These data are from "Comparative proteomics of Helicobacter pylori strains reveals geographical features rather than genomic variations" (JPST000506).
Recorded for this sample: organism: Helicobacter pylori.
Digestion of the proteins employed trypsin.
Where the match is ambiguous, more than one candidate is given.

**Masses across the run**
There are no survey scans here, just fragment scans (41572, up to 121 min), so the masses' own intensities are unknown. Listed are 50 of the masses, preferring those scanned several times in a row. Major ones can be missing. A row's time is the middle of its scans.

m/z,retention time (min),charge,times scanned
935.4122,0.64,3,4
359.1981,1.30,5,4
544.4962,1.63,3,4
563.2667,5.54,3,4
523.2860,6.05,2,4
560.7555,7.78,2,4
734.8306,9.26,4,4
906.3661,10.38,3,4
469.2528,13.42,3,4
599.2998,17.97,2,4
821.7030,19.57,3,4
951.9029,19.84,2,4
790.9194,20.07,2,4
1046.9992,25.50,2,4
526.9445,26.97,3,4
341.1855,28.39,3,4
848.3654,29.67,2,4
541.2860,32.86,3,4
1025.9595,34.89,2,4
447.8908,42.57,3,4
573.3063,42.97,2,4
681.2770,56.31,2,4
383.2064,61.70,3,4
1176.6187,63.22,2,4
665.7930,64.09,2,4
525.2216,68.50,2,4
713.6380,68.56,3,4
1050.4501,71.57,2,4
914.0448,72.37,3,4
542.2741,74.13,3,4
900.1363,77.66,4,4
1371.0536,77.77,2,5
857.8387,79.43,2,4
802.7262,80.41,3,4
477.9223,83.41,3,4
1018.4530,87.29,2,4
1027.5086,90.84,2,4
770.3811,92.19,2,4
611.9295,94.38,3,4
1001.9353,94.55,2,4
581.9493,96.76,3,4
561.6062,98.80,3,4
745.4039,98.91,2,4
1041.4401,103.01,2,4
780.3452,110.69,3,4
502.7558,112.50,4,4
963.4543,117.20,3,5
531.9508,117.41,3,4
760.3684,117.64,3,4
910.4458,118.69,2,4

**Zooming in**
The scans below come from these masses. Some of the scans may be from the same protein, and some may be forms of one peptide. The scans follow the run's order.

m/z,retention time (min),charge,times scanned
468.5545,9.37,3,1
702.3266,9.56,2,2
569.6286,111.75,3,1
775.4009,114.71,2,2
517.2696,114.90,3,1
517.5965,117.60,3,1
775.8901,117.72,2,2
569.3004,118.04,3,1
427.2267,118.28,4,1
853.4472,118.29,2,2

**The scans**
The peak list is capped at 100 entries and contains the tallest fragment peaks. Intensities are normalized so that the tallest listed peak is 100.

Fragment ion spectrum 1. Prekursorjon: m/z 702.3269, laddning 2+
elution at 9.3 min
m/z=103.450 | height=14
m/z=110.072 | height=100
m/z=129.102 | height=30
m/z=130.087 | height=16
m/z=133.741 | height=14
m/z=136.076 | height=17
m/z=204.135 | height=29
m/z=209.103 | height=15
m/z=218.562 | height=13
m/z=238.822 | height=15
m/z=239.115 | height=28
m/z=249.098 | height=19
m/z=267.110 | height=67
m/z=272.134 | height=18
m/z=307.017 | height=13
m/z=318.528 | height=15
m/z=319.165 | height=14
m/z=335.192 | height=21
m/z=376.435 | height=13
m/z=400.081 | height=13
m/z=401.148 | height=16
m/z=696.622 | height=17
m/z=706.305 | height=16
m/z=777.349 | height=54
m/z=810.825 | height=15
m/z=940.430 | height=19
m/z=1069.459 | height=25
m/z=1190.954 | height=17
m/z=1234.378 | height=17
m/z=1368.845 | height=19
Peak assignments: 335.192 [y3 +STK], 272.134 [b2 +RD], 706.305 [b6], 777.349 [b7 +A], 940.430 [b8 +Y], 1069.459 [b9 +E], 129.102 [y1-18], 130.087 [y1-17], 136.076 [Y immonium]
Suggested sequence: RDEAYAAYESTK 90%

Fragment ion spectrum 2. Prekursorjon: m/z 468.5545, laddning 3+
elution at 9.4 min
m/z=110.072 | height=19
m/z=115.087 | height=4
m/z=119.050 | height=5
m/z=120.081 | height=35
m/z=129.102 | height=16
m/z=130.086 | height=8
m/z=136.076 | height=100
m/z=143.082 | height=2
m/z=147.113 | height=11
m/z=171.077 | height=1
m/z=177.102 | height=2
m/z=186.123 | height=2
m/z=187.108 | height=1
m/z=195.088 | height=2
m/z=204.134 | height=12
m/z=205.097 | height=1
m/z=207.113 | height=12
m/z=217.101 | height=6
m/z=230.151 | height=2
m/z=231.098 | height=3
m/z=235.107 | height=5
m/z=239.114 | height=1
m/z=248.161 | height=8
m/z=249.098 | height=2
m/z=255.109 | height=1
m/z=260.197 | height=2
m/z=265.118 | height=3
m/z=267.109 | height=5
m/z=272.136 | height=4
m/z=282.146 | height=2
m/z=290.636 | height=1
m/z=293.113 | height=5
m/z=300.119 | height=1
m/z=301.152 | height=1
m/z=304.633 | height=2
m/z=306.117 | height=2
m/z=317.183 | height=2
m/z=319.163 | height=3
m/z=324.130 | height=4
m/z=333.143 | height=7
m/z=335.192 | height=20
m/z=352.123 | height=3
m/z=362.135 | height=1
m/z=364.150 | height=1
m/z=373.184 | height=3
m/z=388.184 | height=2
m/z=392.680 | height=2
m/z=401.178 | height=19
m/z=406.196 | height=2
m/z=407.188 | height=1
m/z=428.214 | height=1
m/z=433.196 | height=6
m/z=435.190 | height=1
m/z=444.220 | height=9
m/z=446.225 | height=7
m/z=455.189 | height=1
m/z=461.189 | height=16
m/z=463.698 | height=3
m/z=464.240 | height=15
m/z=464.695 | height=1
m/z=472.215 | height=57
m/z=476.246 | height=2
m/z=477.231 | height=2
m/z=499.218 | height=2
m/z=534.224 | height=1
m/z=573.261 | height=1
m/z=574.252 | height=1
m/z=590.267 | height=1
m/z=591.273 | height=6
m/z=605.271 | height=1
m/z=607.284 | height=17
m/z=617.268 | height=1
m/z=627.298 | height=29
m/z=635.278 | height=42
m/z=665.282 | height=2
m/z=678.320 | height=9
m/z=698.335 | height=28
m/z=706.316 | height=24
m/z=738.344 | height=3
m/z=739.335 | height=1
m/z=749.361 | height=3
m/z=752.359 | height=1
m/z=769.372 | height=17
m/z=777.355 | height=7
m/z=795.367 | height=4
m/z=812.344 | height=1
The same neutral mass as scan 1, in a different charge state and at about the same time. Recurring here: that scan's b2, b6, b7 and y3.
Peak assignments: 147.113 [y1 +K], 248.161 [y2 +T], 335.192 [y3 +S], 464.240 [y4 +E], 627.298 [y5 +Y], 698.335 [y6 +A], 769.372 [y7 +A], 272.136 [b2 +RD], 401.178 [b3 +E], 472.215 [b4 +A], 635.278 [b5 +Y], 706.316 [b6 +A], 777.355 [b7 +A], 129.102 [y1-18], 130.086 [y1-17], 230.151 [y2-18], 317.183 [y3-18], 446.225 [y4-18], 255.109 [b2-17], 455.189 [b4-17], 617.268 [b5-18], 373.184 [a3], 444.220 [a4], 607.284 [a5], 678.320 [a6], 749.361 [a7], 115.087 [int AA-28], 143.082 [int AA], 207.113 [int AY-28], 235.107 [int AY], 265.118 [int YE-28], 293.113 [int YE], 364.150 [int EAY], 435.190 [int EAYA], 136.076 [Y immonium]
Suggested sequence: RDEAYAAYESTK 99%

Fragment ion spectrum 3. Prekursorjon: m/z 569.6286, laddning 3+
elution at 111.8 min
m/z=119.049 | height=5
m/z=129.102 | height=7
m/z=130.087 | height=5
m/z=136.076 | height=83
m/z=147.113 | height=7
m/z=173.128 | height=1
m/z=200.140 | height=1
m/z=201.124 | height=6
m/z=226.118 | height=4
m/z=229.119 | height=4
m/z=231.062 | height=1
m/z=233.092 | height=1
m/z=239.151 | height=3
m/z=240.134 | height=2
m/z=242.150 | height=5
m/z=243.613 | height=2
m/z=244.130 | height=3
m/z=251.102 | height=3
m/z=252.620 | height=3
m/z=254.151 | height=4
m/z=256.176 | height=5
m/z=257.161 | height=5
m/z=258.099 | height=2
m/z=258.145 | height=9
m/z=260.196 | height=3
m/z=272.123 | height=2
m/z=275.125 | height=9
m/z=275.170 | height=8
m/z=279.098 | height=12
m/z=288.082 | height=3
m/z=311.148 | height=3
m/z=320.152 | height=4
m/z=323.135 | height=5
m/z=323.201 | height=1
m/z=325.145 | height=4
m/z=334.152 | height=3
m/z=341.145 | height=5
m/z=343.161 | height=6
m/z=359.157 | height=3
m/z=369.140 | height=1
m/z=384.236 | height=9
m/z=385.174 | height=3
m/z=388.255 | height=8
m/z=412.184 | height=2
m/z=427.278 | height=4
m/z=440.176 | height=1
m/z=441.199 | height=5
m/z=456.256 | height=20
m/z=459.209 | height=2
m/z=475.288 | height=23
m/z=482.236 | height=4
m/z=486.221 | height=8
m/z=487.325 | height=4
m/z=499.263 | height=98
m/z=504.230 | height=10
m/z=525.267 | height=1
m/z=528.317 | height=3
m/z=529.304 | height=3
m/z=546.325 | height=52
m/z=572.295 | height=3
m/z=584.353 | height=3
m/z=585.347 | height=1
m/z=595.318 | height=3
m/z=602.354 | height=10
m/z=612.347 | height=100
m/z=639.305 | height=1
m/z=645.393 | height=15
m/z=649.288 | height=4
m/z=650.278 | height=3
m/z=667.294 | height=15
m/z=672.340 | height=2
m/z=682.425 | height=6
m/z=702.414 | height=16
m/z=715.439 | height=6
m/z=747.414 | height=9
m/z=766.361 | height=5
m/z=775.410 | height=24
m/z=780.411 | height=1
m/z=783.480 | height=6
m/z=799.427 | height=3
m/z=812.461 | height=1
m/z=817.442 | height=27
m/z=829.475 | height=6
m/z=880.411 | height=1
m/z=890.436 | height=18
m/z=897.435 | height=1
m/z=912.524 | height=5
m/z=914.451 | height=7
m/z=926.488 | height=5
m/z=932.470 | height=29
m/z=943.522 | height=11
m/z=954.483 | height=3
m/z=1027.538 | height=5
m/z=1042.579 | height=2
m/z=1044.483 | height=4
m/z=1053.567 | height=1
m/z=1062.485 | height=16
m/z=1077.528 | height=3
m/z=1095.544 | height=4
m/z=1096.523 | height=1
Peak assignments: 147.113 [y1 +K], 275.170 [y2 +Q], 388.255 [y3 +L], 475.288 [y4 +S], 546.325 [y5 +A], 645.393 [y6 +V], 323.201 [y6^2], 702.414 [y7 +G], 817.442 [y8 +N[Deamidated]], 932.470 [y9 +D], 256.176 [b2 +RV], 384.236 [b3 +Q], 499.263 [b4 +D], 612.347 [b5 +L], 775.410 [b6 +Y], 890.436 [b7 +D], 1062.485 [b9 +N[Deamidated]G], 129.102 [y1-18], 130.087 [y1-17], 257.161 [y2-18], 258.145 [y2-17], 528.317 [y5-18], 799.427 [y8-18], 914.451 [y9-18], 1077.528 [y10-18], 239.151 [b2-17], 482.236 [b4-17], 595.318 [b5-17], 1044.483 [b9-18], 584.353 [a5], 747.414 [a6], 173.128 [int SL-28], 201.124 [int SL], 229.119 [int DL], 231.062 [int DN[Deamidated]], 242.150 [int LQ], 251.102 [int YD-28], 272.123 [int N[Deamidated]GV], 279.098 [int YD], 288.082 [int DN[Deamidated]G], 343.161 [int VQD], 136.076 [Y immonium]
Suggested sequence: RVQDLYDN[Deamidated]GVASLQK 99%

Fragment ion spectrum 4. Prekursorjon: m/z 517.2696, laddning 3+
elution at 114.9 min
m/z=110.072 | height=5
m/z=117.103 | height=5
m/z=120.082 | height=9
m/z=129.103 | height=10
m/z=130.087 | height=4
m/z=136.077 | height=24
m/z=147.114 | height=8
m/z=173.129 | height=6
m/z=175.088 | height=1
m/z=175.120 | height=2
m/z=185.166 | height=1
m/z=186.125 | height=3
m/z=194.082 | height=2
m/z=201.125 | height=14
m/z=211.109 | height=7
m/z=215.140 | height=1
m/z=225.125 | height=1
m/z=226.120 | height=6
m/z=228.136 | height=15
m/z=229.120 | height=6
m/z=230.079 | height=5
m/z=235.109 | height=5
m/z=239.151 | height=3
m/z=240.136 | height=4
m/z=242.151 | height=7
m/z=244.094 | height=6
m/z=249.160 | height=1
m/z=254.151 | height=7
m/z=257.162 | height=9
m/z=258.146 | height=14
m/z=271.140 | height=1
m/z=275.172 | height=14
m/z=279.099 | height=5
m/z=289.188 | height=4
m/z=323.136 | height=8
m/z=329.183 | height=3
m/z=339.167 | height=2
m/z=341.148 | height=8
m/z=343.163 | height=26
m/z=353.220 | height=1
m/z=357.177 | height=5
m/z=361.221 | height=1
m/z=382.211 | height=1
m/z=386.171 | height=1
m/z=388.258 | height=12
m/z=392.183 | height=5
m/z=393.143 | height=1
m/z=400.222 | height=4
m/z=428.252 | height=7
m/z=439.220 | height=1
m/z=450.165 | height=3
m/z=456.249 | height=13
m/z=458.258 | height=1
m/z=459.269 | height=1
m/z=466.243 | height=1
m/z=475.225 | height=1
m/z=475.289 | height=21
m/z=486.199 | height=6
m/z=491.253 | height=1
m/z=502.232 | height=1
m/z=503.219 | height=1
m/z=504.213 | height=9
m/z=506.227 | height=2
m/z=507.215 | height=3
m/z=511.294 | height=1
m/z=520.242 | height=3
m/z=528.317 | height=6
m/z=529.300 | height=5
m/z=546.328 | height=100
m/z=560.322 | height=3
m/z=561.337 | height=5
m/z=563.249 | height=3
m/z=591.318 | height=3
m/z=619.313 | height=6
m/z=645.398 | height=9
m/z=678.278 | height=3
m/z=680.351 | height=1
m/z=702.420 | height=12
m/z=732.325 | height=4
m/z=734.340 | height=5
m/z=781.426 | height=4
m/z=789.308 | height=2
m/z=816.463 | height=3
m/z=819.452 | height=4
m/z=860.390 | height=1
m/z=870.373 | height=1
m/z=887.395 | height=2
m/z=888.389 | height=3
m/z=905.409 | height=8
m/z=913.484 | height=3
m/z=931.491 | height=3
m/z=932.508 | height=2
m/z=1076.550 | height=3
Against scan 3, the neutral mass is about 157.08 Da lighter. Recurring here: that scan's y1, y2, y3, y4, y5, y6 and y7. Moved by the same mass: that scan's b9 to 905.409 (b8 here).
Peak assignments: 147.114 [y1 +K], 275.172 [y2 +Q], 388.258 [y3 +L], 475.289 [y4 +S], 546.328 [y5 +A], 645.398 [y6 +V], 702.420 [y7 +G], 816.463 [y8 +N], 931.491 [y9 +D], 228.136 [b2 +VQ], 343.163 [b3 +D], 456.249 [b4 +L], 619.313 [b5 +Y], 734.340 [b6 +D], 905.409 [b8 +NG], 129.103 [y1-18], 130.087 [y1-17], 257.162 [y2-18], 258.146 [y2-17], 528.317 [y5-18], 529.300 [y5-17], 400.222 [y8-17^2], 913.484 [y9-18], 1076.550 [y10-18], 211.109 [b2-17], 439.220 [b4-17], 887.395 [b8-18], 428.252 [a4], 591.318 [a5], 173.129 [int SL-28], 201.125 [int SL], 229.120 [int DL], 230.079 [int DN], 242.151 [int LQ], 244.094 [int QD], 271.140 [int NGV], 279.099 [int YD], 329.183 [int SLQ], 357.177 [int QDL], 386.171 [int DNGV], 392.183 [int DLY], 393.143 [int YDN], 450.165 [int YDNG], 506.227 [int LYDN], 507.215 [int DLYD], 520.242 [int QDLY], 136.077 [Y immonium]
Suggested sequence: VQDLYDNGVASLQK 90%

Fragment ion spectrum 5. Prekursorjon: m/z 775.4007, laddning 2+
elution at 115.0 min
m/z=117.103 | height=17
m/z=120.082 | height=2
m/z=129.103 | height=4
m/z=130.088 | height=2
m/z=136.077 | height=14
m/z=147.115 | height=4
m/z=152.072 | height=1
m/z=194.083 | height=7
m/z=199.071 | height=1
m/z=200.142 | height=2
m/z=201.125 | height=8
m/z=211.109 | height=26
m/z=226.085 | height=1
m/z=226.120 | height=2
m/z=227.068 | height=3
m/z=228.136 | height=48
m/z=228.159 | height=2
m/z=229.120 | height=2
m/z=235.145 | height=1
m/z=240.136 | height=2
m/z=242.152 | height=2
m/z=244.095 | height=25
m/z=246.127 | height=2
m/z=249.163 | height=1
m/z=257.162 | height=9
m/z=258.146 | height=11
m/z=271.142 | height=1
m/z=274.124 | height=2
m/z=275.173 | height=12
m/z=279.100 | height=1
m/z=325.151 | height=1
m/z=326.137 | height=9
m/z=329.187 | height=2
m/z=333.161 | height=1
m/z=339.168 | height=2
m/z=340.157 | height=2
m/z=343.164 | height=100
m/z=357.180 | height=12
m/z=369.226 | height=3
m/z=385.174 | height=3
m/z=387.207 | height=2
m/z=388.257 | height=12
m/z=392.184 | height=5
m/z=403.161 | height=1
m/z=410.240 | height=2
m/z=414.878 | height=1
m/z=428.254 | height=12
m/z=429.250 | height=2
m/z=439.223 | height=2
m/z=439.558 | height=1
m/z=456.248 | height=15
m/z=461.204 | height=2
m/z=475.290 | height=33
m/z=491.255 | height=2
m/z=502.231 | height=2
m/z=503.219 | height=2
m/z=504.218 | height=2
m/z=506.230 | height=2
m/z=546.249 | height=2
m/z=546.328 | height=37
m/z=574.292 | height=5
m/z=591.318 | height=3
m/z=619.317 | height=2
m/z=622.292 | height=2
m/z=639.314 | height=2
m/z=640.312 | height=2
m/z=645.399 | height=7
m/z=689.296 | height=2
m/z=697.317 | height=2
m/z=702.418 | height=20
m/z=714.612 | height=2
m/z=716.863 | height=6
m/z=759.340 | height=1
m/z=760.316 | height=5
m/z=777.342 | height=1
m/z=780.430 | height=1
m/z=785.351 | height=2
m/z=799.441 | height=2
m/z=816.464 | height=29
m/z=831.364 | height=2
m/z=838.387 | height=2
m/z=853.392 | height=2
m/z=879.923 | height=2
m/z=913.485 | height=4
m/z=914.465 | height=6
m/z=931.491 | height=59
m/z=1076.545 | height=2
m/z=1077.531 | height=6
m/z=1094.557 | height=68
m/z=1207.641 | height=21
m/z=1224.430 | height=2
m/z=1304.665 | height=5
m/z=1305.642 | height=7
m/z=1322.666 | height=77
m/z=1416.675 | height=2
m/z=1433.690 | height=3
The same neutral mass as scan 4, at another charge and at about the same time. Shared peaks include that scan's y2, y3, y4, y5, y6, y7, y8 and y9.
Peak assignments: 147.115 [y1 +K], 275.173 [y2 +Q], 388.257 [y3 +L], 475.290 [y4 +S], 546.328 [y5 +A], 645.399 [y6 +V], 702.418 [y7 +G], 816.464 [y8 +N], 931.491 [y9 +D], 1094.557 [y10 +Y], 1207.641 [y11 +L], 1322.666 [y12 +D], 228.136 [b2 +VQ], 343.164 [b3 +D], 456.248 [b4 +L], 619.317 [b5 +Y], 129.103 [y1-18], 130.088 [y1-17], 257.162 [y2-18], 258.146 [y2-17], 799.441 [y8-17], 913.485 [y9-18], 914.465 [y9-17], 1076.545 [y10-18], 1077.531 [y10-17], 1304.665 [y12-18], 1305.642 [y12-17], 1433.690 [y13-17], 716.863 [y13-18^2], 211.109 [b2-17], 325.151 [b3-18], 326.137 [b3-17], 439.223 [b4-17], 831.364 [b7-17], 200.142 [a2], 428.254 [a4], 591.318 [a5], 201.125 [int SL], 229.120 [int DL], 242.152 [int LQ], 244.095 [int QD], 271.142 [int NGV], 279.100 [int YD], 357.180 [int QDL], 392.184 [int DLY], 506.230 [int LYDN], 136.077 [Y immonium]
Suggested sequence: VQDLYDNGVASLQK 90%

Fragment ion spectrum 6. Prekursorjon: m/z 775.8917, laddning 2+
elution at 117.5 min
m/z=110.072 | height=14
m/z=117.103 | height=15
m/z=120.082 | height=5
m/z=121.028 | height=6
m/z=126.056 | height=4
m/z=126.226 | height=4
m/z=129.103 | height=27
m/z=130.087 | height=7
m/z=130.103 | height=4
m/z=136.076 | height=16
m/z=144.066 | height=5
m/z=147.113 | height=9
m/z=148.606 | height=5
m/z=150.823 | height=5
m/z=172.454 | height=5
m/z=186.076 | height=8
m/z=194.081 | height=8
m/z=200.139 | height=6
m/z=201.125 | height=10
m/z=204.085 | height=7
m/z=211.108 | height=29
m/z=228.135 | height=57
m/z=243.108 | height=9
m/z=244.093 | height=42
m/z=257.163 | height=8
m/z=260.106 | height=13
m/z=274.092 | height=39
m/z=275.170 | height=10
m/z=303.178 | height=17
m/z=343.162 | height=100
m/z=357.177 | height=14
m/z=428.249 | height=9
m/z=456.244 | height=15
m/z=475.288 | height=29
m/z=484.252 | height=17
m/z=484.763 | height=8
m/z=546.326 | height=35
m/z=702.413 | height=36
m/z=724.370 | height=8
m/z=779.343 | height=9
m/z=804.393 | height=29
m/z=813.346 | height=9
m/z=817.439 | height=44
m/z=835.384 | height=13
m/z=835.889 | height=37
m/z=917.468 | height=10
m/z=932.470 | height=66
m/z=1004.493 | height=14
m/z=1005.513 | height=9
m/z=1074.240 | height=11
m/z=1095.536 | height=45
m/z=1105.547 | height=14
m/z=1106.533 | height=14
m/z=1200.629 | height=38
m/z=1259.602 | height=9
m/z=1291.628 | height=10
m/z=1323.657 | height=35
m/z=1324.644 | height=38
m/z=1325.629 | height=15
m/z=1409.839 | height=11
Relative to scan 4, this peptide measures about 0.98 Da heavier. Shared peaks include that scan's b2, b3, b4, y1, y2, y4, y5 and y7. Moved by the same mass: that scan's y8 to 817.439, y9 to 932.470.
Peak assignments: 147.113 [y1 +K], 275.170 [y2 +Q], 475.288 [y4 +SL], 546.326 [y5 +A], 702.413 [y7 +GV], 817.439 [y8 +N[Deamidated]], 932.470 [y9 +D], 1095.536 [y10 +Y], 1323.657 [y12 +DL], 228.135 [b2 +VQ], 343.162 [b3 +D], 456.244 [b4 +L], 129.103 [y1-18], 130.087 [y1-17], 257.163 [y2-18], 211.108 [b2-17], 200.139 [a2], 428.249 [a4], 201.125 [int SL], 244.093 [int QD], 357.177 [int QDL], 136.076 [Y immonium]
Suggested sequence: VQDLYDN[Deamidated]GVASLQK 99%

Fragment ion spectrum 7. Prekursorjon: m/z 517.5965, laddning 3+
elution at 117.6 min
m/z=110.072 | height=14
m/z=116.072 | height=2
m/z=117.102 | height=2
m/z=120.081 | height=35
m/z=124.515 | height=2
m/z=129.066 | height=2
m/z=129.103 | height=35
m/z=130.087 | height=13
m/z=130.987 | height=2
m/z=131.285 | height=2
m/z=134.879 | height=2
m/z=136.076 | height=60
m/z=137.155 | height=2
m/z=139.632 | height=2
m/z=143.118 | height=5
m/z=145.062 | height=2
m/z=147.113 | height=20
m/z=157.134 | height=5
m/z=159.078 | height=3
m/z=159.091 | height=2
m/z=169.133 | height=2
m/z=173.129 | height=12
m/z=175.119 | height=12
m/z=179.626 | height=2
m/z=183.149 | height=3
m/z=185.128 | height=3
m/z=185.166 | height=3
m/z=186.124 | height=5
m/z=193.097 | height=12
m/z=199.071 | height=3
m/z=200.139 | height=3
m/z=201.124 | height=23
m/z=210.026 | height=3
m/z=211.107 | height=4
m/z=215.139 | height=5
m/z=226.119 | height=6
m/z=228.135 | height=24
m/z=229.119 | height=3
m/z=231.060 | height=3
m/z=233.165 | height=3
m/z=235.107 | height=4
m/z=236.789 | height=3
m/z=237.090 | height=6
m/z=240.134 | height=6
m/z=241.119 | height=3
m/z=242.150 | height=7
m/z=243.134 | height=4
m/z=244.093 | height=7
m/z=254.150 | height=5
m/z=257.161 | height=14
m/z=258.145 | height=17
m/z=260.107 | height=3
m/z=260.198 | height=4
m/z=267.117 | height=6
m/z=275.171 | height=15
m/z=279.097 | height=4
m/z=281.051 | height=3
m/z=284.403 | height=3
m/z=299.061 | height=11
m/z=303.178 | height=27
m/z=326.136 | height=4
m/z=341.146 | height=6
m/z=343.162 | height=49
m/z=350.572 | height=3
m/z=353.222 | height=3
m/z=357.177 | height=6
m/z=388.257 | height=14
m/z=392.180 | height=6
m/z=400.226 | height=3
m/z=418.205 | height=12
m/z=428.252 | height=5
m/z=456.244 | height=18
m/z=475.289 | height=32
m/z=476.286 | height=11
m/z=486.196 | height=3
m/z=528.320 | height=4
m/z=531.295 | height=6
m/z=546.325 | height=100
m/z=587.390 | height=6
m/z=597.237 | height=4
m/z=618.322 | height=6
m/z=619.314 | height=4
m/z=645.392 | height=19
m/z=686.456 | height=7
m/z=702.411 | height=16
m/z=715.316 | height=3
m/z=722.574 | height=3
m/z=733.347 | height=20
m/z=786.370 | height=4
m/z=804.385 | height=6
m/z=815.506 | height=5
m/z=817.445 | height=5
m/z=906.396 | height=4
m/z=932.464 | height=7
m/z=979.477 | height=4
Same neutral mass as scan 6, in a different charge state and at about the same time. Shared peaks include that scan's b4, y1, y2, y4, y5, y7, y8 and y9.
Peak assignments: 147.113 [y1 +K], 275.171 [y2 +Q], 388.257 [y3 +L], 475.289 [y4 +S], 546.325 [y5 +A], 645.392 [y6 +V], 702.411 [y7 +G], 817.445 [y8 +N[Deamidated]], 932.464 [y9 +D], 228.135 [b2 +VQ], 343.162 [b3 +D], 456.244 [b4 +L], 619.314 [b5 +Y], 906.396 [b8 +DN[Deamidated]G], 129.103 [y1-18], 130.087 [y1-17], 257.161 [y2-18], 258.145 [y2-17], 528.320 [y5-18], 400.226 [y8-18^2], 211.107 [b2-17], 326.136 [b3-17], 200.139 [a2], 428.252 [a4], 159.078 [int AS], 173.129 [int SL-28], 201.124 [int SL], 229.119 [int DL], 231.060 [int DN[Deamidated]], 242.150 [int LQ], 244.093 [int QD], 279.097 [int YD], 357.177 [int QDL], 392.180 [int DLY], 136.076 [Y immonium]
Suggested sequence: VQDLYDN[Deamidated]GVASLQK 99%

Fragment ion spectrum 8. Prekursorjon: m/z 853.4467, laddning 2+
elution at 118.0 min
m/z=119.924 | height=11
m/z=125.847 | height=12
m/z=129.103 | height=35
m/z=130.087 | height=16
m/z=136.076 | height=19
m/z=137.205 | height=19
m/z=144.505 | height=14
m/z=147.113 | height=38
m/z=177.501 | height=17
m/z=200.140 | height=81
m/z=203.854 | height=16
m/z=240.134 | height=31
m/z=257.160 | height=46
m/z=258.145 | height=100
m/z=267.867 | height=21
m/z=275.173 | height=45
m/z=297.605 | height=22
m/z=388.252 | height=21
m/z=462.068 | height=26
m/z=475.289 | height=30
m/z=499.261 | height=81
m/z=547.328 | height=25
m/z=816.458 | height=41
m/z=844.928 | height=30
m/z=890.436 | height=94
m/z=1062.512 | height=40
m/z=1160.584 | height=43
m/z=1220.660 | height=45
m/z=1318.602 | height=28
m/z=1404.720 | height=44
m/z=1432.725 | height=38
Relative to scan 3, this peptide measures about 0.99 Da lighter. Shared peaks include that scan's b4, b7, y1, y2, y3 and y4. Moved by the same mass: that scan's y8 to 816.458.
Peak assignments: 147.113 [y1 +K], 275.173 [y2 +Q], 388.252 [y3 +L], 475.289 [y4 +S], 816.458 [y8], 499.261 [b4], 890.436 [b7 +LYD], 1160.584 [b10 +NGV], 129.103 [y1-18], 130.087 [y1-17], 257.160 [y2-18], 258.145 [y2-17], 1432.725 [y13-18], 844.928 [precursor-17^2], 136.076 [Y immonium]
Suggested sequence: RVQDLYDNGVASLQK 99%

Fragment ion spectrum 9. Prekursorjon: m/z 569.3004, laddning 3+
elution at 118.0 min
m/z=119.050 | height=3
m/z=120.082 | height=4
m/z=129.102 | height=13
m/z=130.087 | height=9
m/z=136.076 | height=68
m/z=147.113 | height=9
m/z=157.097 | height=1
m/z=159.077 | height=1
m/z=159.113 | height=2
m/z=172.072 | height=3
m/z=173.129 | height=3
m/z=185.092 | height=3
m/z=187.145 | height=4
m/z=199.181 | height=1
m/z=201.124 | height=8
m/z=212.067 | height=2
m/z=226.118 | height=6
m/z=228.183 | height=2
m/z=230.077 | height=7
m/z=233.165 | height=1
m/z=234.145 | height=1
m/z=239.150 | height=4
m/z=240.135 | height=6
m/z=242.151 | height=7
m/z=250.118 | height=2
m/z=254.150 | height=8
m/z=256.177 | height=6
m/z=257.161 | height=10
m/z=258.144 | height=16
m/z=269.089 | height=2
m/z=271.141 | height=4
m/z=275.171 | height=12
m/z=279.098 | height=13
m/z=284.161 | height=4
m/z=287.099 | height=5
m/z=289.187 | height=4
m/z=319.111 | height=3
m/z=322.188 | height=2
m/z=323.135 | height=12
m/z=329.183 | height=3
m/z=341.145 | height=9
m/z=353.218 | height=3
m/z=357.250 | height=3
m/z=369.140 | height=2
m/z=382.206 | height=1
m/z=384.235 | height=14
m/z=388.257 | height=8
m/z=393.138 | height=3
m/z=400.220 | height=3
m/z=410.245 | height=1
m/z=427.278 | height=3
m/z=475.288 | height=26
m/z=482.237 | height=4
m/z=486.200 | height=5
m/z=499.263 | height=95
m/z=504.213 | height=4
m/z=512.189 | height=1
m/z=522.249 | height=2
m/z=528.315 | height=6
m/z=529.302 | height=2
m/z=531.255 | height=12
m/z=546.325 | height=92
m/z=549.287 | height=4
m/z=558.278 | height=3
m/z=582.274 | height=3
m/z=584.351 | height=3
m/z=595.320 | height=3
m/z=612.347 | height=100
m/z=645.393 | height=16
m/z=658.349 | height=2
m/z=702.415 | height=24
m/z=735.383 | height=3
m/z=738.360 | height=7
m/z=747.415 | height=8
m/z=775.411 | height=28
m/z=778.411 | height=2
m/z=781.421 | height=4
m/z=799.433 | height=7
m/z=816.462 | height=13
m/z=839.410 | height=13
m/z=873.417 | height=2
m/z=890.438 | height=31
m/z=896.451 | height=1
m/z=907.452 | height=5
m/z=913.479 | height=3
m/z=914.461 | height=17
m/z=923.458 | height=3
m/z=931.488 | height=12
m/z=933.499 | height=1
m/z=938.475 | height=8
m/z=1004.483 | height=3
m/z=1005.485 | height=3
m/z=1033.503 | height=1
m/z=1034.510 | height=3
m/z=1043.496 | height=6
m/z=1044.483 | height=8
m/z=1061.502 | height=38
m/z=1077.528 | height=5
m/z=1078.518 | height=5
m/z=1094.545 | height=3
The same neutral mass as scan 8, in a different charge state and at about the same time. Shared peaks include that scan's b4, b7, y1, y2, y3, y4 and y8.
Peak assignments: 147.113 [y1 +K], 275.171 [y2 +Q], 388.257 [y3 +L], 475.288 [y4 +S], 546.325 [y5 +A], 645.393 [y6 +V], 702.415 [y7 +G], 816.462 [y8 +N], 931.488 [y9 +D], 1094.545 [y10 +Y], 256.177 [b2 +RV], 384.235 [b3 +Q], 499.263 [b4 +D], 612.347 [b5 +L], 775.411 [b6 +Y], 890.438 [b7 +D], 1004.483 [b8 +N], 1061.502 [b9 +G], 531.255 [b9^2], 129.102 [y1-18], 130.087 [y1-17], 257.161 [y2-18], 258.144 [y2-17], 528.315 [y5-18], 529.302 [y5-17], 799.433 [y8-17], 400.220 [y8-17^2], 913.479 [y9-18], 914.461 [y9-17], 1077.528 [y10-17], 239.150 [b2-17], 482.237 [b4-17], 595.320 [b5-17], 873.417 [b7-17], 1043.496 [b9-18], 1044.483 [b9-17], 522.249 [b9-18^2], 228.183 [a2], 584.351 [a5], 747.415 [a6], 1033.503 [a9], 157.097 [int GV], 159.077 [int AS], 172.072 [int NG], 173.129 [int SL-28], 201.124 [int SL], 230.077 [int DN], 242.151 [int LQ], 271.141 [int NGV], 279.098 [int YD], 287.099 [int DNG], 329.183 [int SLQ], 393.138 [int YDN], 136.076 [Y immonium], 1005.485 [b8 isotope]
Suggested sequence: RVQDLYDNGVASLQK 99%

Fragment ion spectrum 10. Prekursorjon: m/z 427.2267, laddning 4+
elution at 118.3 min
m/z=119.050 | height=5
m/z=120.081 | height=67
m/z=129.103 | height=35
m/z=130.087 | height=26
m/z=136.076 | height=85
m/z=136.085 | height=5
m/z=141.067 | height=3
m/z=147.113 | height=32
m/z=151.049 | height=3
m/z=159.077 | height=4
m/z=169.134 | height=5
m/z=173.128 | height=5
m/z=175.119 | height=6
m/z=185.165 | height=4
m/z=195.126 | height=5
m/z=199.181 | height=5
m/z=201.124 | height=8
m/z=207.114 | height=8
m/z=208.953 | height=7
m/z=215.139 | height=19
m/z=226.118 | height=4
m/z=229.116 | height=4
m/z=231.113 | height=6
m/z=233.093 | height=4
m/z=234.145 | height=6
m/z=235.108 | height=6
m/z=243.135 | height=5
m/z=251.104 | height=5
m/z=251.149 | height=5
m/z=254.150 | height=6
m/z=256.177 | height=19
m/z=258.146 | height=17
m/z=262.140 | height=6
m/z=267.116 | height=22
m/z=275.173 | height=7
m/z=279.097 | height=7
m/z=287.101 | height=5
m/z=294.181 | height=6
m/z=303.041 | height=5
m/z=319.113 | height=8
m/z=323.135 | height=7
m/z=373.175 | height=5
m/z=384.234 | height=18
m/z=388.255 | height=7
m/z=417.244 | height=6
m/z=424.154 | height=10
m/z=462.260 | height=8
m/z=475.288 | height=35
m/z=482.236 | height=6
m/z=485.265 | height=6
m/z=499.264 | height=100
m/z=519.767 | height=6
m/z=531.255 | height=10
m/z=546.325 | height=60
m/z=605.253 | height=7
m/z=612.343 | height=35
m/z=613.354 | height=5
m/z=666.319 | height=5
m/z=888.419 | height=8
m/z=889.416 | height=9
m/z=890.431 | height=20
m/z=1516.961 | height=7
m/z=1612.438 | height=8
Same neutral mass as scan 8, in a different charge state and at about the same time. The peaks in common include scan 8's b4, b7, y1, y2, y3 and y4.
Peak assignments: 147.113 [y1 +K], 275.173 [y2 +Q], 388.255 [y3 +L], 475.288 [y4 +S], 546.325 [y5 +A], 256.177 [b2 +RV], 384.234 [b3 +Q], 499.264 [b4 +D], 612.343 [b5 +L], 890.431 [b7 +YD], 531.255 [b9^2 +NG], 129.103 [y1-18], 130.087 [y1-17], 258.146 [y2-17], 120.081 [b2-17^2], 482.236 [b4-17], 141.067 [int AS-18], 159.077 [int AS], 173.128 [int SL-28], 201.124 [int SL], 251.104 [int YD-28], 279.097 [int YD], 287.101 [int DNG], 136.076 [Y immonium]
Suggested sequence: RVQDLYDNGVASLQK 99%

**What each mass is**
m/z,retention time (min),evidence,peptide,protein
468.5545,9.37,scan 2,RDEAYAAYESTK,HP_1488 (or a close relative)
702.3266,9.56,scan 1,RDEAYAAYESTK,HP_1488 (or a close relative)
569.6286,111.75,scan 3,RVQDLYDN[Deamidated]GVASLQK,HP_1488 (or a close relative)
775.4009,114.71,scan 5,VQDLYDNGVASLQK,HP_1488 (or a close relative)
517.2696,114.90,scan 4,VQDLYDNGVASLQK,HP_1488 (or a close relative)
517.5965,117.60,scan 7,VQDLYDN[Deamidated]GVASLQK,HP_1488 (or a close relative)
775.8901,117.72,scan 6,VQDLYDN[Deamidated]GVASLQK,HP_1488 (or a close relative)
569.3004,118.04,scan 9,RVQDLYDNGVASLQK,HP_1488 (or a close relative)
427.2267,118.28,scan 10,RVQDLYDNGVASLQK,HP_1488 (or a close relative)
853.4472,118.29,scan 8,RVQDLYDNGVASLQK,HP_1488 (or a close relative)

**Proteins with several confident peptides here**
- Scans 1, 2, 3, 4, 5, 6, 7, 8, 9 and 10: 3 peptides of 36 kDa antigen (HP_1488, P94851). These scans cover residues 135-161 of its 329 residues. Each could also come from a close relative.